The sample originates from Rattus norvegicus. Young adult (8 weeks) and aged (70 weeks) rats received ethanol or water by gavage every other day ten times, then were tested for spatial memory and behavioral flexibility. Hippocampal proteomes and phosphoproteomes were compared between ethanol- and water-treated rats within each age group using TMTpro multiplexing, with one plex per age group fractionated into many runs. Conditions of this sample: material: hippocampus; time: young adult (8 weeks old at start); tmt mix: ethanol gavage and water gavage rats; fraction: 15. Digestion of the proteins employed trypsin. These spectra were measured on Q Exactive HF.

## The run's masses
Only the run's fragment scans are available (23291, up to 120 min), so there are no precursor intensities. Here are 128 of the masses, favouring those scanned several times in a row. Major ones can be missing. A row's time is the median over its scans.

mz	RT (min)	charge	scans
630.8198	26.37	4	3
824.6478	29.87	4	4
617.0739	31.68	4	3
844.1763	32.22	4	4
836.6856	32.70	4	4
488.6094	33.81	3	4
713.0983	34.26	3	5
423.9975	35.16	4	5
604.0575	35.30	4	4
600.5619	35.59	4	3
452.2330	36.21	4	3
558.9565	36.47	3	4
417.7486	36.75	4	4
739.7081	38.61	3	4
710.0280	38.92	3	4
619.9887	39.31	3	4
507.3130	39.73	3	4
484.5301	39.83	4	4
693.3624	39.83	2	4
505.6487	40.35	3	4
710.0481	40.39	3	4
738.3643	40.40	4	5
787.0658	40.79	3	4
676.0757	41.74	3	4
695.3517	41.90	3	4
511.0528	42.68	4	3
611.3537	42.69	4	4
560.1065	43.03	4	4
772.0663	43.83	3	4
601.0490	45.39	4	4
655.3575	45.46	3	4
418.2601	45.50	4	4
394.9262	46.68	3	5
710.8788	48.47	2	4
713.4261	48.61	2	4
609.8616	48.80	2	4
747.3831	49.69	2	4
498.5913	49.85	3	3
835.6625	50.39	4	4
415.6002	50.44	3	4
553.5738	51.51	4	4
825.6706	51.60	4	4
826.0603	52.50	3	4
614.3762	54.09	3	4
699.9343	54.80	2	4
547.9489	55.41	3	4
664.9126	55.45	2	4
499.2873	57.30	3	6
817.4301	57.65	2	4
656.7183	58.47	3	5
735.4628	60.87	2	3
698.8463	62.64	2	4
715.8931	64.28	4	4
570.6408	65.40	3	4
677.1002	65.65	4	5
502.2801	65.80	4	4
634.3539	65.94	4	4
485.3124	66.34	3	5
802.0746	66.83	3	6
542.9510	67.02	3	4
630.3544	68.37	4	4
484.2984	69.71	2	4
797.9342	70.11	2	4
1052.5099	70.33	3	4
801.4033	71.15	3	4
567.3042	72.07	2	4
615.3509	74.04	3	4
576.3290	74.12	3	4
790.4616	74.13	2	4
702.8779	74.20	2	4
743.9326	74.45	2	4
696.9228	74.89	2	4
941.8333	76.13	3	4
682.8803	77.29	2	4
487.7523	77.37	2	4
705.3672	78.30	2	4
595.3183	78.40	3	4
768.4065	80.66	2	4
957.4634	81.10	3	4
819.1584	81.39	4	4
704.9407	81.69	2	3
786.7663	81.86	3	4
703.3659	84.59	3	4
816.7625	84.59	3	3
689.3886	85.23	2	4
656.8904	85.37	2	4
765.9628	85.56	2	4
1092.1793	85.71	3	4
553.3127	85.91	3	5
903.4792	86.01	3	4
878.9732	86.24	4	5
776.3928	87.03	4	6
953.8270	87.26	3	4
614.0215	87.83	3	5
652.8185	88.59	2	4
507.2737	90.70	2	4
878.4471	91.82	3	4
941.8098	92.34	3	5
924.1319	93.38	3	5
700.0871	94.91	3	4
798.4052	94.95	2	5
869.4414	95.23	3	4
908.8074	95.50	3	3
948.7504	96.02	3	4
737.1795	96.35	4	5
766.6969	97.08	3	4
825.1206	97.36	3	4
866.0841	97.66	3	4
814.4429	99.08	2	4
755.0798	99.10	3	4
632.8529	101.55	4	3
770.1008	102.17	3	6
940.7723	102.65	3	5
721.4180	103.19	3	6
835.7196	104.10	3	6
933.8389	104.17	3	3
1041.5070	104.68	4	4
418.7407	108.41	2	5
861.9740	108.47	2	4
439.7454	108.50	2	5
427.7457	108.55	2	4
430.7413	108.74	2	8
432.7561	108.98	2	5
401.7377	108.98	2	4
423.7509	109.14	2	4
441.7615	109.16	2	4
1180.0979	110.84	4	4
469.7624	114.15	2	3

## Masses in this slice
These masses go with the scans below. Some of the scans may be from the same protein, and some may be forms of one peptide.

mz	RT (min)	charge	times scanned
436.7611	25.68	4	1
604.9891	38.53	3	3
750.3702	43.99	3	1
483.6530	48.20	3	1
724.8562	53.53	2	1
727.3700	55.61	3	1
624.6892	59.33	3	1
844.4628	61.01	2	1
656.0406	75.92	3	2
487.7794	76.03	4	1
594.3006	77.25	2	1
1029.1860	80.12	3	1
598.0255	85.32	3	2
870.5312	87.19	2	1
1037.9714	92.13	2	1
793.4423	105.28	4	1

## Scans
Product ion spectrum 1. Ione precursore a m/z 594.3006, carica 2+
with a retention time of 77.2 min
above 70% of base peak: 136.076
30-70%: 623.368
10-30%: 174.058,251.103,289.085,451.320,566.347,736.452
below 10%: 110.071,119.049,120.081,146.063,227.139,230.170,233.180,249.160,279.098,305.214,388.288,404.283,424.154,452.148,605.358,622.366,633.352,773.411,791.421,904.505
Proposed sequence: [Acetyl]-MDYLGDK[TMTpro] (confidence 0.99)
Protein: KIAA1671 homolog (Kiaa1671, A0A8I6AS67)
What each peak is: 136.076 imm(Y), 146.063 a1, 174.058 b1, 251.103 int(DY-CO), 279.098 int(DY), 289.085 b2, 305.214 tag ion, 424.154 a3, 451.320 y1, 452.148 b3, 566.347 y2, 605.358 y3-H2O, 623.368 y3, 736.452 y4

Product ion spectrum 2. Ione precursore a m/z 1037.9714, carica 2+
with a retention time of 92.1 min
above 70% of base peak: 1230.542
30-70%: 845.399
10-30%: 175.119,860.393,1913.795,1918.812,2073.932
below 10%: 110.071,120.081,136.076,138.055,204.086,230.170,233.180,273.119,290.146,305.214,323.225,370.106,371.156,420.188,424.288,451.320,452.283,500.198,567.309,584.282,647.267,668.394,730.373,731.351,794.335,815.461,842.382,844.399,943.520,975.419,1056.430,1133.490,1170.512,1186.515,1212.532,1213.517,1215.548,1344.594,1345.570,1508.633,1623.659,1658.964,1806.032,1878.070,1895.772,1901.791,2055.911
Proposed sequence: [TMTpro]-FDYDPGTDEFFFDR (confidence 0.99)
Protein: Voltage-gated potassium channel KCNC3 (Kcnc3, Q01956)
What each peak is: 120.081 imm(F), 136.076 imm(Y), 175.119 y1, 273.119 y2-NH3, 290.146 y2, 305.214 tag ion, 371.156 int(DPGT), 420.188 y3-NH3, 424.288 a1, 452.283 b1, 500.198 int(PGTDE), 567.309 b2, 584.282 y4, 647.267 int(PGTDEF), 730.373 b3, 731.351 y5, 842.382 y6-H2O, 845.399 b4, 860.393 y6, 975.419 y7, 1133.490 y9, 1212.532 y10-H2O, 1213.517 y10-NH3, 1215.548 b8, 1230.542 y10, 1344.594 b9, 1345.570 y11, 1508.633 y12, 1623.659 y13

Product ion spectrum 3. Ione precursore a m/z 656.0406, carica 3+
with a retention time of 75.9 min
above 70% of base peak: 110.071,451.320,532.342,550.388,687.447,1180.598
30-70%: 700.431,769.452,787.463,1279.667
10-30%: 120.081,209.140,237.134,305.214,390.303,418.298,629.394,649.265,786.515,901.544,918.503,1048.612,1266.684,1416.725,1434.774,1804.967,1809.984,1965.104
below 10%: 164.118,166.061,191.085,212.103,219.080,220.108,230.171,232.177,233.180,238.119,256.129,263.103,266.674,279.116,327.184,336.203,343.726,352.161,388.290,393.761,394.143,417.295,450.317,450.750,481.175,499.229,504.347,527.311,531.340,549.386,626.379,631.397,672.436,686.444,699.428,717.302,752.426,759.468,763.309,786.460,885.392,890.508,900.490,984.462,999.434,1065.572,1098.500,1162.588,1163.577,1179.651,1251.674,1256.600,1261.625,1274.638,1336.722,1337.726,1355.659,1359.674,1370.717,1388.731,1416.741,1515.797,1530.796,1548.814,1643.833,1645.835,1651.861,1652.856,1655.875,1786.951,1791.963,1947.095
Proposed sequence: [TMTpro]-INPASMFDVHVK[TMTpro] (confidence 0.99)
Protein: a variant or close relative of Glycogen phosphorylase, brain form (Pygb, P53534)
What each peak is: 110.071 imm(H), 120.081 imm(F), 191.085 int(SM-CO), 209.140 int(VH-CO), 212.103 int(NP), 219.080 int(SM), 237.134 int(VH), 238.119 int(PAS-H2O), 256.129 int(PAS), 263.103 int(FD), 279.116 int(MF), 305.214 tag ion, 336.203 int(VHV), 352.161 int(DVH), 390.303 a1, 393.761 y4++, 394.143 int(MFD), 418.298 b1, 451.320 y1, 481.175 int(SMFD), 499.229 int(FDVH), 504.347 a2, 532.342 b2, 550.388 y2, 629.394 b3, 649.265 int(PASMFD), 672.436 a4, 687.447 y3, 700.431 b4, 759.468 a5, 769.452 b5-H2O, 786.515 y4, 787.463 b5, 890.508 a6, 900.490 b6-H2O, 901.544 y5, 918.503 b6, 1048.612 y6, 1065.572 b7, 1162.588 b8-H2O, 1163.577 b8-NH3, 1179.651 y7, 1180.598 b8, 1251.674 a9, 1266.684 y8, 1279.667 b9, 1337.726 y9, 1388.731 a10, 1416.725 b10, 1434.774 y10, 1515.797 b11, 1530.796 y11-H2O, 1548.814 y11

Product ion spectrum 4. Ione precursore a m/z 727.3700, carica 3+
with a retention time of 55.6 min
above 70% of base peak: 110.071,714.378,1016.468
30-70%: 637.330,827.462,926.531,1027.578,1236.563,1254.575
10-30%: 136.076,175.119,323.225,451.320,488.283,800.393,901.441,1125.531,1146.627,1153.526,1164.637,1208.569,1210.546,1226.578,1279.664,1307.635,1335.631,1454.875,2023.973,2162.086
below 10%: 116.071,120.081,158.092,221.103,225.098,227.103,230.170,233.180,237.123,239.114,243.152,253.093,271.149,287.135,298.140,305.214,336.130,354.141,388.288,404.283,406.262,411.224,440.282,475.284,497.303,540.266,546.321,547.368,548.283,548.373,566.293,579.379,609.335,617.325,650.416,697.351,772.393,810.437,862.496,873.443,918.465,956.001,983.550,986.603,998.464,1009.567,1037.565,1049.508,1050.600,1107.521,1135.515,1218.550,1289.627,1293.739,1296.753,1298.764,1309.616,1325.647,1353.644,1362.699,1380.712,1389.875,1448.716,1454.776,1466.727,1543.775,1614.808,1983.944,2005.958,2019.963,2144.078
Proposed sequence: [TMTpro]-TC[Carbamidomethyl]AYTN[Deamidated]HTVLPEALER (confidence 0.99)
Protein: Glycogen phosphorylase, brain form (Pygb, P53534) (or a close relative)
What each peak is: 110.071 imm(H), 136.076 imm(Y), 158.092 y1-NH3, 175.119 y1, 221.103 int(HT-H2O), 225.098 int(N[Deamidated]H-CO), 227.103 int(PE), 239.114 int(HT), 253.093 int(N[Deamidated]H), 287.135 y2-NH3, 298.140 int(PEA), 305.214 tag ion, 336.130 int(TN[Deamidated]H-H2O), 354.141 int(TN[Deamidated]H), 406.262 b1, 411.224 int(LPEA), 488.283 y4, 540.266 int(PEALE), 548.283 b2-H2O, 566.293 b2, 609.335 a3, 617.325 y5, 637.330 b3, 697.351 y6-NH3, 714.378 y6, 772.393 y13++, 800.393 b4, 810.437 y7-NH3, 827.462 y7, 873.443 a5, 901.441 b5, 926.531 y8, 998.464 b6-H2O, 1009.567 y9-H2O, 1016.468 b6, 1027.578 y9, 1125.531 a7, 1135.515 b7-H2O, 1146.627 y10-H2O, 1153.526 b7, 1164.637 y10, 1226.578 a8, 1236.563 b8-H2O, 1254.575 b8, 1279.664 y11, 1325.647 a9, 1335.631 b9-H2O, 1353.644 b9, 1362.699 y12-H2O, 1380.712 y12, 1448.716 b10-H2O, 1466.727 b10, 1543.775 y13, 1614.808 y14

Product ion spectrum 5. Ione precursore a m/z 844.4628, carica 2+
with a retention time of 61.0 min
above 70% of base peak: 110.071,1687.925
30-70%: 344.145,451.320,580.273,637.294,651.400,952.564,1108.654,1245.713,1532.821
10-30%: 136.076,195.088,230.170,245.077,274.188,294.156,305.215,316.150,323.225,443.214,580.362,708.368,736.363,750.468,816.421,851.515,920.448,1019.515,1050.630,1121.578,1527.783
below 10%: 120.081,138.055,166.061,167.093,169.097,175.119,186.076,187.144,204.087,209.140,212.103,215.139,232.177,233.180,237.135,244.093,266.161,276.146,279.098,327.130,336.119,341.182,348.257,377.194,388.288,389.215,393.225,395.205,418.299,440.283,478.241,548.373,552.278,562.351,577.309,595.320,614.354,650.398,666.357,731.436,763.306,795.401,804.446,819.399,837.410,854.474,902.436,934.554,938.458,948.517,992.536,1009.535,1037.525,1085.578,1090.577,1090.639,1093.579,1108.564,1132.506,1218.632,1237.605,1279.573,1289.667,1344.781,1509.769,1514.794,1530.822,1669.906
Proposed sequence: [TMTpro]-C[Carbamidomethyl]VSGELSAEK[TMTpro] (confidence 0.60)
Protein: protein-tyrosine-phosphatase (Ptprb, A0A0G2K2W0), if the peptide is right
What each peak is: 305.215 tag ion, 451.320 y1, 562.351 y2-H2O, 580.362 y2, 651.400 y3, 708.368 b4, 819.399 b5-H2O, 837.410 b5, 851.515 y5, 1009.535 a7, 1019.515 b7-H2O, 1037.525 b7, 1108.564 b8, 1237.605 b9, 1687.925 parent

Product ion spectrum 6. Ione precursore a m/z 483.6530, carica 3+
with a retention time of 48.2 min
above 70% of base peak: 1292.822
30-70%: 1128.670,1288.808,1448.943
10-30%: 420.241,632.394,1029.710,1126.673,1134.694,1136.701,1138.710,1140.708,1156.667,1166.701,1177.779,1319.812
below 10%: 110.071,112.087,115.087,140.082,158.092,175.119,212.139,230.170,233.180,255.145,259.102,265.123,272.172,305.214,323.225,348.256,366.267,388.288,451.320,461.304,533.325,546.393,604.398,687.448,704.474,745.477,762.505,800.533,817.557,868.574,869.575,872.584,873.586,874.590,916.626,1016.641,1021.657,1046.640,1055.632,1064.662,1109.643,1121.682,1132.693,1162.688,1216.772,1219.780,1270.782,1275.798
Proposed sequence: [TMTpro]-DLVLK[TMTpro]PR (confidence 0.99)
Protein: E3 UFM1-protein ligase 1 (Ufl1, B2GV24)
What each peak is: 112.087 imm(R-NH3), 158.092 y1-NH3, 175.119 y1, 255.145 y2-NH3, 272.172 y2, 305.214 tag ion, 420.241 b1, 533.325 b2, 604.398 a3, 632.394 b3, 687.448 y3-NH3, 704.474 y3, 745.477 b4, 800.533 y4-NH3, 817.557 y4, 916.626 y5, 1029.710 y6, 1177.779 b5, 1448.943 parent

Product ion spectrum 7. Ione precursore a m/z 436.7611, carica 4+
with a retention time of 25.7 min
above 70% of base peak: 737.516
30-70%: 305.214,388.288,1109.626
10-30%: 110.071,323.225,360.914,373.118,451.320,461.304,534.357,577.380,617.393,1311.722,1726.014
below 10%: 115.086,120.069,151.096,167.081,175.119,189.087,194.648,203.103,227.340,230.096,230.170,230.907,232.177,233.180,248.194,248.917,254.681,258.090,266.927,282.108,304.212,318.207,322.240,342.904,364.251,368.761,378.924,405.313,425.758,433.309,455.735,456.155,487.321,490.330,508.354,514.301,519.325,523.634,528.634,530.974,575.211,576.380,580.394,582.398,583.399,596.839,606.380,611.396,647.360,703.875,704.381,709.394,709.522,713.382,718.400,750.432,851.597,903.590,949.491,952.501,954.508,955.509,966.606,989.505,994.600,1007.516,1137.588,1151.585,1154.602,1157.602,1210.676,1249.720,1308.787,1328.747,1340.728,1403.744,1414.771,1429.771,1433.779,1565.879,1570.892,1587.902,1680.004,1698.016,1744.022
Proposed sequence: unassigned

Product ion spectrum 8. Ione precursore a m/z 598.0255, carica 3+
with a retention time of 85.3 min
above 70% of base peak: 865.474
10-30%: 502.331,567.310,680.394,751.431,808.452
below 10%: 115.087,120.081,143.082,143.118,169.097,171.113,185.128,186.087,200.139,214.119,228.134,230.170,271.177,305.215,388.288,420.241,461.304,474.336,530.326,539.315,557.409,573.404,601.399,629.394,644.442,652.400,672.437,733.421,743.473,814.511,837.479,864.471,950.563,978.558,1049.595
Proposed sequence: not identified

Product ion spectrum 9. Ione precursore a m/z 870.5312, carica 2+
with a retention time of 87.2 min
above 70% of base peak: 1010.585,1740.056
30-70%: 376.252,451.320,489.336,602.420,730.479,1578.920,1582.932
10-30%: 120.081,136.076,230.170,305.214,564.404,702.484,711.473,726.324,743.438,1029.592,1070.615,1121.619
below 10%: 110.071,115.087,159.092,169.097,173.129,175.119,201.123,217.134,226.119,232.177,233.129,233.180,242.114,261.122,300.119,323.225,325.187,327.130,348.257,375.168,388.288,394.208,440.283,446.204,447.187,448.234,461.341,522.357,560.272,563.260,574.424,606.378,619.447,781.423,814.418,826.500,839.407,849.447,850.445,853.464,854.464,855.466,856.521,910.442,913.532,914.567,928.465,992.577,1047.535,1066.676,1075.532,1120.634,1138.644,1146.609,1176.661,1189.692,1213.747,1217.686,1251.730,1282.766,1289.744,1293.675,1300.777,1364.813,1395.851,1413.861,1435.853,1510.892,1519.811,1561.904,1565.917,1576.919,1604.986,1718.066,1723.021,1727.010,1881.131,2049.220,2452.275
Proposed sequence: [TMTpro]-ALLQPSDFLK[TMTpro] (confidence 0.99)
Protein: Pleckstrin homology domain-containing family G member 5 (Plekhg5, Q6RFZ7)
What each peak is: 120.081 imm(F), 226.119 int(QP), 300.119 int(PSD), 305.214 tag ion, 348.257 a1, 376.252 b1, 447.187 int(PSDF), 451.320 y1, 461.341 a2, 489.336 b2, 560.272 int(PSDFL), 564.404 y2, 574.424 a3, 602.420 b3, 702.484 a4, 711.473 y3, 730.479 b4, 826.500 y4, 913.532 y5, 914.567 b6, 992.577 y6-H2O, 1010.585 y6, 1029.592 b7, 1120.634 y7-H2O, 1121.619 y7-NH3, 1138.644 y7, 1176.661 b8, 1251.730 y8, 1289.744 b9, 1364.813 y9, 1740.056 parent

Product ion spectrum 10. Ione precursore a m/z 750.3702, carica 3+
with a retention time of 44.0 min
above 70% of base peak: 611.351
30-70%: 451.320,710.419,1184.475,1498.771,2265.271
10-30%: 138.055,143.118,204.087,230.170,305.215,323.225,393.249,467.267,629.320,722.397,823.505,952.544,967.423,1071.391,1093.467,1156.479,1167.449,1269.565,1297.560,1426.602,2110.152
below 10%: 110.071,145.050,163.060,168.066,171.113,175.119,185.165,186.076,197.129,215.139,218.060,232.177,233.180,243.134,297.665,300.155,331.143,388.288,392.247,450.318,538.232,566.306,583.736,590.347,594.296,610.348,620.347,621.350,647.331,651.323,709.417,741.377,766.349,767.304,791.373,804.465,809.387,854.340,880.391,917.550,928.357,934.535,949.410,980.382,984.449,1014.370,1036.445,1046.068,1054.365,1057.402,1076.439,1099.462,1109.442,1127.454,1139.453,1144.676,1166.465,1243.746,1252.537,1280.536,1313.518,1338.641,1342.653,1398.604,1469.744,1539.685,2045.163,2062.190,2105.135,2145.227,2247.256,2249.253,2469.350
Proposed sequence: IGAQSHGDNSC[Carbamidomethyl]GIEIVC[Carbamidomethyl]K[TMTpro] (confidence 0.99)
Protein: phosphatidylinositol-3,5-bisphosphate 3-phosphatase (Mtmr1, A0A8I5Y1D5)
What each peak is: 110.071 imm(H), 143.118 a2, 171.113 b2, 215.139 int(IE-CO), 218.060 int(C[Carbamidomethyl]G), 243.134 int(IE), 297.665 y2-NH3++, 300.155 int(GIE), 305.215 tag ion, 331.143 int(C[Carbamidomethyl]GI), 451.320 y1, 566.306 a6, 583.736 b12-H2O++, 594.296 b6, 611.351 y2, 651.323 b7, 710.419 y3, 766.349 b8, 823.505 y4, 880.391 b9, 934.535 y5-H2O, 949.410 b10-H2O, 952.544 y5, 967.423 b10, 1099.462 a11, 1109.442 b11-H2O, 1127.454 b11, 1156.479 a12, 1166.465 b12-H2O, 1167.449 b12-NH3, 1184.475 b12, 1269.565 a13, 1280.536 b13-NH3, 1297.560 b13, 1398.604 a14, 1426.602 b14, 1539.685 b15

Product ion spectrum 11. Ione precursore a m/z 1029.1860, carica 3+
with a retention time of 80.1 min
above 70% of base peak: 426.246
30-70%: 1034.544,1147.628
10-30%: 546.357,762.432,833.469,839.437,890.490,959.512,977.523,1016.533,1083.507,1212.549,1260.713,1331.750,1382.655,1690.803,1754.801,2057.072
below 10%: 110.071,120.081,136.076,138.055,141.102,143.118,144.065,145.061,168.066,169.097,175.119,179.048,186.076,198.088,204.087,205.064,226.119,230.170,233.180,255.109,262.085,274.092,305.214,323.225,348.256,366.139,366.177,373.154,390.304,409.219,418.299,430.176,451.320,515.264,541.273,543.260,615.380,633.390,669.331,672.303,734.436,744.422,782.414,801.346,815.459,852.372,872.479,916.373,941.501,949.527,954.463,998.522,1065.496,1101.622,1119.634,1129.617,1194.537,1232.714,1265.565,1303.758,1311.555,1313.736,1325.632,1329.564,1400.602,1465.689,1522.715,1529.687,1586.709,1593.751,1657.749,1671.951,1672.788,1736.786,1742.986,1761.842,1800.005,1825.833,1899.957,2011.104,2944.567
Proposed sequence: [TMTpro]-LQSEAGSGILAPAGM[Oxidation]GLEEDGLQDPGPR (confidence 0.99)
Protein: Rab11 family-interacting protein 5 (Rab11fip5, A0A0G2K1W1)
What each peak is: 141.102 int(AP-CO), 145.061 int(GS), 169.097 int(AP), 175.119 y1, 205.064 int(GM[Oxidation]), 226.119 int(PAG), 262.085 int(GM[Oxidation]G), 305.214 tag ion, 373.154 int(PAGM[Oxidation]), 390.304 a1, 409.219 y4-NH3, 418.299 b1, 426.246 y4, 430.176 int(PAGM[Oxidation]G), 541.273 y5, 543.260 int(PAGM[Oxidation]GL), 546.357 b2, 615.380 b3-H2O, 633.390 b3, 669.331 y6, 734.436 a4, 744.422 b4-H2O, 762.432 b4, 782.414 y7, 815.459 b5-H2O, 833.469 b5, 839.437 y8, 872.479 b6-H2O, 890.490 b6, 949.527 a7, 954.463 y9, 959.512 b7-H2O, 977.523 b7, 1016.533 b8-H2O, 1034.544 b8, 1065.496 y10-H2O, 1083.507 y10, 1119.634 a9, 1129.617 b9-H2O, 1147.628 b9, 1194.537 y11-H2O, 1212.549 y11, 1232.714 a10, 1260.713 b10, 1303.758 a11, 1313.736 b11-H2O, 1325.632 y12, 1331.750 b11, 1382.655 y13, 1465.689 y14-CH4SO, 1522.715 y15-CH4SO, 1529.687 y14, 1586.709 y15, 1593.751 y16-CH4SO, 1657.749 y16, 1690.803 y17-CH4SO, 1736.786 y17-H2O, 1754.801 y17, 1761.842 y18-CH4SO, 1825.833 y18

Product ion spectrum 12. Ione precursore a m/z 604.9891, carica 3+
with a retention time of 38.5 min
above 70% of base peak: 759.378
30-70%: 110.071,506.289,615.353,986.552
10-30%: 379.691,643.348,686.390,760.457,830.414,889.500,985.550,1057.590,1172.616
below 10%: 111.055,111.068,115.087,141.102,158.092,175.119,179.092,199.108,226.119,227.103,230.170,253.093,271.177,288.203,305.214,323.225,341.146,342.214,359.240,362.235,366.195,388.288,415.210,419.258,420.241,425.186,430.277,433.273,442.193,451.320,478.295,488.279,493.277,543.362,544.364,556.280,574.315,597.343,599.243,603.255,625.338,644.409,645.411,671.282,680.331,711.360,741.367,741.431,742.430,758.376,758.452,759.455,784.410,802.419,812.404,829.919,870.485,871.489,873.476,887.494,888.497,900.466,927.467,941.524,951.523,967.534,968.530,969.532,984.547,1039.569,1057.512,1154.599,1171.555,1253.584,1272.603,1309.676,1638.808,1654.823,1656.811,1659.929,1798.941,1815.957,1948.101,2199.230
Proposed sequence: [TMTpro]-GGSHDAPENTLAAIR (confidence 0.99)
Protein: Glycerophosphodiester phosphodiesterase 1 (Gde1, Q9JL55)
What each peak is: 110.071 imm(H), 158.092 y1-NH3, 175.119 y1, 271.177 y2-NH3, 288.203 y2, 305.214 tag ion, 341.146 int(PEN), 342.214 y3-NH3, 359.240 y3, 362.235 b1, 379.691 b5++, 415.210 b6++, 419.258 b2, 430.277 y4, 442.193 int(PENT), 478.295 a3, 488.279 b3-H2O, 506.289 b3, 543.362 y5, 615.353 a4, 625.338 b4-H2O, 643.348 b4, 644.409 y6, 741.431 y7-NH3, 758.376 b5, 758.452 y7, 887.494 y8, 984.547 y9

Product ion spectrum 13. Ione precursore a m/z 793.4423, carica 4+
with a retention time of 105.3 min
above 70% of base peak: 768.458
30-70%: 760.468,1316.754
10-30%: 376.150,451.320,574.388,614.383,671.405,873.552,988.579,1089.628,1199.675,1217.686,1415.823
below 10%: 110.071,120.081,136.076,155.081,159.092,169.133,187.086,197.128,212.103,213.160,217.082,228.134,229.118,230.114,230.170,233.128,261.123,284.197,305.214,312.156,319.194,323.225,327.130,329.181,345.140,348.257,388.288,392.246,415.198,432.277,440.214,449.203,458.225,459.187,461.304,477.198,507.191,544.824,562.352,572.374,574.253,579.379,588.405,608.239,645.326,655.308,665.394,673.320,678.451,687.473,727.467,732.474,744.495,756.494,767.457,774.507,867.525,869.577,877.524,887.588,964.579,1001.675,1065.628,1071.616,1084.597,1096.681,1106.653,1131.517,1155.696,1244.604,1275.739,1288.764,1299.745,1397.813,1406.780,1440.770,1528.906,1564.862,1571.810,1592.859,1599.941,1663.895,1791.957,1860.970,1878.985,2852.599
Proposed sequence: [TMTpro]-GVLWLDTQVVLAMPYDTPVPGYK[TMTpro] (confidence 0.99)
Protein: Glycogen phosphorylase, brain form (Pygb, P53534)
What each peak is: 136.076 imm(Y), 155.081 int(PG), 159.092 imm(W), 169.133 int(PV-CO), 197.128 int(PV), 212.103 int(TQ-H2O), 213.160 int(VL), 217.082 int(DT), 228.134 int(QV), 229.118 int(LD), 230.114 int(TQ), 233.128 int(PY-CO), 261.123 int(PY), 284.197 int(VLA), 305.214 tag ion, 327.130 int(DTQ-H2O), 329.181 int(TQV), 345.140 int(DTQ), 376.150 int(PYD), 415.198 int(WLD), 451.320 y1, 458.225 int(LDTQ), 461.304 b2, 477.198 int(PYDT), 507.191 int(MPYD), 574.253 int(PYDTP), 574.388 b3, 614.383 y2, 671.405 y3, 673.320 int(PYDTPV), 732.474 a4, 760.468 b4, 768.458 y4, 867.525 y5, 873.552 b5, 964.579 y6, 988.579 b6, 1065.628 y7, 1071.616 b7-H2O, 1089.628 b7, 1199.675 b8-H2O, 1217.686 b8, 1288.764 a9, 1316.754 b9, 1397.813 b10-H2O, 1415.823 b10, 1440.770 y10, 1528.906 b11, 1571.810 y11, 1599.941 b12

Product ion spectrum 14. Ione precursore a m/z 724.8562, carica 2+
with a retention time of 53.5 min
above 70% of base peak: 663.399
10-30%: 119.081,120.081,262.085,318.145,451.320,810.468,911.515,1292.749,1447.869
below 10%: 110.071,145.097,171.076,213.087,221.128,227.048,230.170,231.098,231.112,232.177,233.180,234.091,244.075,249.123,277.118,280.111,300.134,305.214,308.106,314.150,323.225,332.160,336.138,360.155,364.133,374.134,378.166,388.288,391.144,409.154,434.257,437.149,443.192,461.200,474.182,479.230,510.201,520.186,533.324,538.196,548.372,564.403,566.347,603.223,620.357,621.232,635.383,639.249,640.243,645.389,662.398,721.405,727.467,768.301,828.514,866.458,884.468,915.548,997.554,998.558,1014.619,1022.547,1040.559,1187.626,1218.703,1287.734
Proposed sequence: TC[Carbamidomethyl]FETFPDK[TMTpro] (confidence 0.99)
Protein: Glycogen phosphorylase, brain form (Pygb, P53534)
What each peak is: 120.081 imm(F), 213.087 int(PD), 221.128 int(TF-CO), 231.098 int(ET), 231.112 int(TF-H2O), 234.091 a2, 244.075 b2-H2O, 249.123 int(TF), 262.085 b2, 277.118 int(FE), 280.111 int(C[Carbamidomethyl]F-CO), 305.214 tag ion, 308.106 int(C[Carbamidomethyl]F), 360.155 int(FPD), 378.166 int(FET), 391.144 b3-H2O, 409.154 b3, 437.149 int(C[Carbamidomethyl]FE), 451.320 y1, 461.200 int(TFPD), 510.201 a4, 520.186 b4-H2O, 538.196 b4, 566.347 y2, 621.232 b5-H2O, 639.249 b5, 645.389 y3-H2O, 663.399 y3, 768.301 b6-H2O, 810.468 y4, 911.515 y5, 1022.547 y6-H2O, 1040.559 y6, 1187.626 y7

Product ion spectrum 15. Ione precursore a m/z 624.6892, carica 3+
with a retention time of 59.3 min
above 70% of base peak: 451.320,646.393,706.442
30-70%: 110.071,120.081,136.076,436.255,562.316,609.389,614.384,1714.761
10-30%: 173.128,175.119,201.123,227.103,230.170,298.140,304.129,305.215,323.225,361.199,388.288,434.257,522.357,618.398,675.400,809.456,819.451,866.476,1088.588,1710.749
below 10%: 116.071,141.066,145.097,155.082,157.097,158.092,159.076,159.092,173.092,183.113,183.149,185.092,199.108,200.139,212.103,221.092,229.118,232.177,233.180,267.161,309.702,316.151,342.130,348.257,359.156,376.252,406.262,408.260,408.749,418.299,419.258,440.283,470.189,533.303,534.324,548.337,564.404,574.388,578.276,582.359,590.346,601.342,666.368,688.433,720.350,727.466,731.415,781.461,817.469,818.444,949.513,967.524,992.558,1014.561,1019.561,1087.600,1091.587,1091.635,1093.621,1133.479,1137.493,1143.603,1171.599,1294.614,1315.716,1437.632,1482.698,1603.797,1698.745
Proposed sequence: [TMTpro]-MPIYGTAQPSAK[TMTpro] (confidence 0.99)
Protein: Paladin (Pald1, D3ZCT5)
What each peak is: 136.076 imm(Y), 141.066 int(GT-H2O), 145.097 int(TA-CO), 155.082 int(TA-H2O), 157.097 int(PS-CO), 159.076 int(GT), 173.092 int(TA), 185.092 int(PS), 221.092 int(YG), 305.215 tag ion, 408.260 a1, 408.749 y5-H2O++, 436.255 b1, 451.320 y1, 522.357 y2, 533.303 b2, 609.389 y3, 618.398 a3, 646.393 b3, 688.433 y4-H2O, 706.442 y4, 781.461 a4, 809.456 b4, 817.469 y5-NH3, 866.476 b5, 949.513 b6-H2O, 967.524 b6

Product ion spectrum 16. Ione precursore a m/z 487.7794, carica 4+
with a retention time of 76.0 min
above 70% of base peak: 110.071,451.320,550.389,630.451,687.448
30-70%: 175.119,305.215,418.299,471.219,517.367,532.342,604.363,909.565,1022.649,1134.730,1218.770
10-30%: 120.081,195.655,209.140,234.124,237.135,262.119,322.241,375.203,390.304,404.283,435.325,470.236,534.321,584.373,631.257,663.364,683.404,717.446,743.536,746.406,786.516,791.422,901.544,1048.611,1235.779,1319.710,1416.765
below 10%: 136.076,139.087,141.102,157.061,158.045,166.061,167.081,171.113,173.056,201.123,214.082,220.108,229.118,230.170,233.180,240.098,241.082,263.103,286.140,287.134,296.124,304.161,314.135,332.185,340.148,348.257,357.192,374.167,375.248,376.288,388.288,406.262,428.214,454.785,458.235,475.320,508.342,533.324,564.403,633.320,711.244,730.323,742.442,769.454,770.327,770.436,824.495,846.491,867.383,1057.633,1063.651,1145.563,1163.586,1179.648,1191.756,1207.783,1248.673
Against scan 3, this peptide measures about 18.01 Da lighter. Recurring here: scan 3's b2, y1, y2, y3, y4, y5, y6 and y7. Moved by the same mass: that scan's b5 to 769.454, y8 to 1248.673, y9 to 1319.710, y10 to 1416.765.
Proposed sequence: [TMTpro]-INPAS[Dehydrated]MFDVHVK[TMTpro] (confidence 0.85)
Protein: a variant or close relative of Glycogen phosphorylase, brain form (Pygb, P53534)
What each peak is: 110.071 imm(H), 120.081 imm(F), 305.215 tag ion, 390.304 a1, 418.299 b1, 451.320 y1, 532.342 b2, 550.389 y2, 631.257 int(PAS[Dehydrated]MFD), 683.404 b4-NH3, 687.448 y3, 769.454 b5, 786.516 y4, 901.544 y5, 1048.611 y6, 1145.563 b8-NH3, 1179.648 y7, 1248.673 y8, 1319.710 y9, 1416.765 y10

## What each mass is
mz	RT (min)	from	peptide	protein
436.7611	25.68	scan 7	no label	-
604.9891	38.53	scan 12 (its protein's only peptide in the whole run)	[TMTpro]-GGSHDAPENTLAAIR	Gde1 (rests on one peptide)
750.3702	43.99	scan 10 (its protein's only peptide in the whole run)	IGAQSHGDNSC[Carbamidomethyl]GIEIVC[Carbamidomethyl]K[TMTpro]	Mtmr1 (rests on one peptide)
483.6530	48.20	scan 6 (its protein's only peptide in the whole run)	[TMTpro]-DLVLK[TMTpro]PR	Ufl1 (rests on one peptide)
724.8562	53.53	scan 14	TC[Carbamidomethyl]FETFPDK[TMTpro]	Pygb
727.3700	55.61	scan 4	[TMTpro]-TC[Carbamidomethyl]AYTN[Deamidated]HTVLPEALER	Pygb (or a close relative)
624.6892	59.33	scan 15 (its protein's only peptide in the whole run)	[TMTpro]-MPIYGTAQPSAK[TMTpro]	Pald1 (rests on one peptide)
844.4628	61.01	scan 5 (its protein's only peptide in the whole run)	[TMTpro]-C[Carbamidomethyl]VSGELSAEK[TMTpro] (uncertain)	Ptprb, if the peptide is right (rests on one peptide)
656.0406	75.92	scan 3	[TMTpro]-INPASMFDVHVK[TMTpro]	a variant or close relative of Pygb
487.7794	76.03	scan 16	[TMTpro]-INPAS[Dehydrated]MFDVHVK[TMTpro]	a variant or close relative of Pygb
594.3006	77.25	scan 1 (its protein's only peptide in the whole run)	[Acetyl]-MDYLGDK[TMTpro]	KIAA1671 homolog (A0A8I6AS67) (rests on one peptide)
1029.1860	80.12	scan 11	[TMTpro]-LQSEAGSGILAPAGM[Oxidation]GLEEDGLQDPGPR	Rab11fip5
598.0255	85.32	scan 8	no label	-
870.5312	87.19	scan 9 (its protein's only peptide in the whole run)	[TMTpro]-ALLQPSDFLK[TMTpro]	Plekhg5 (rests on one peptide)
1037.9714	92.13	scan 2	[TMTpro]-FDYDPGTDEFFFDR	Kcnc3
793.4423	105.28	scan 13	[TMTpro]-GVLWLDTQVVLAMPYDTPVPGYK[TMTpro]	Pygb

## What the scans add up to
- Scans 3, 4, 13, 14 and 16: 4 peptides of Glycogen phosphorylase, brain form (Pygb, P53534) or of its close relatives.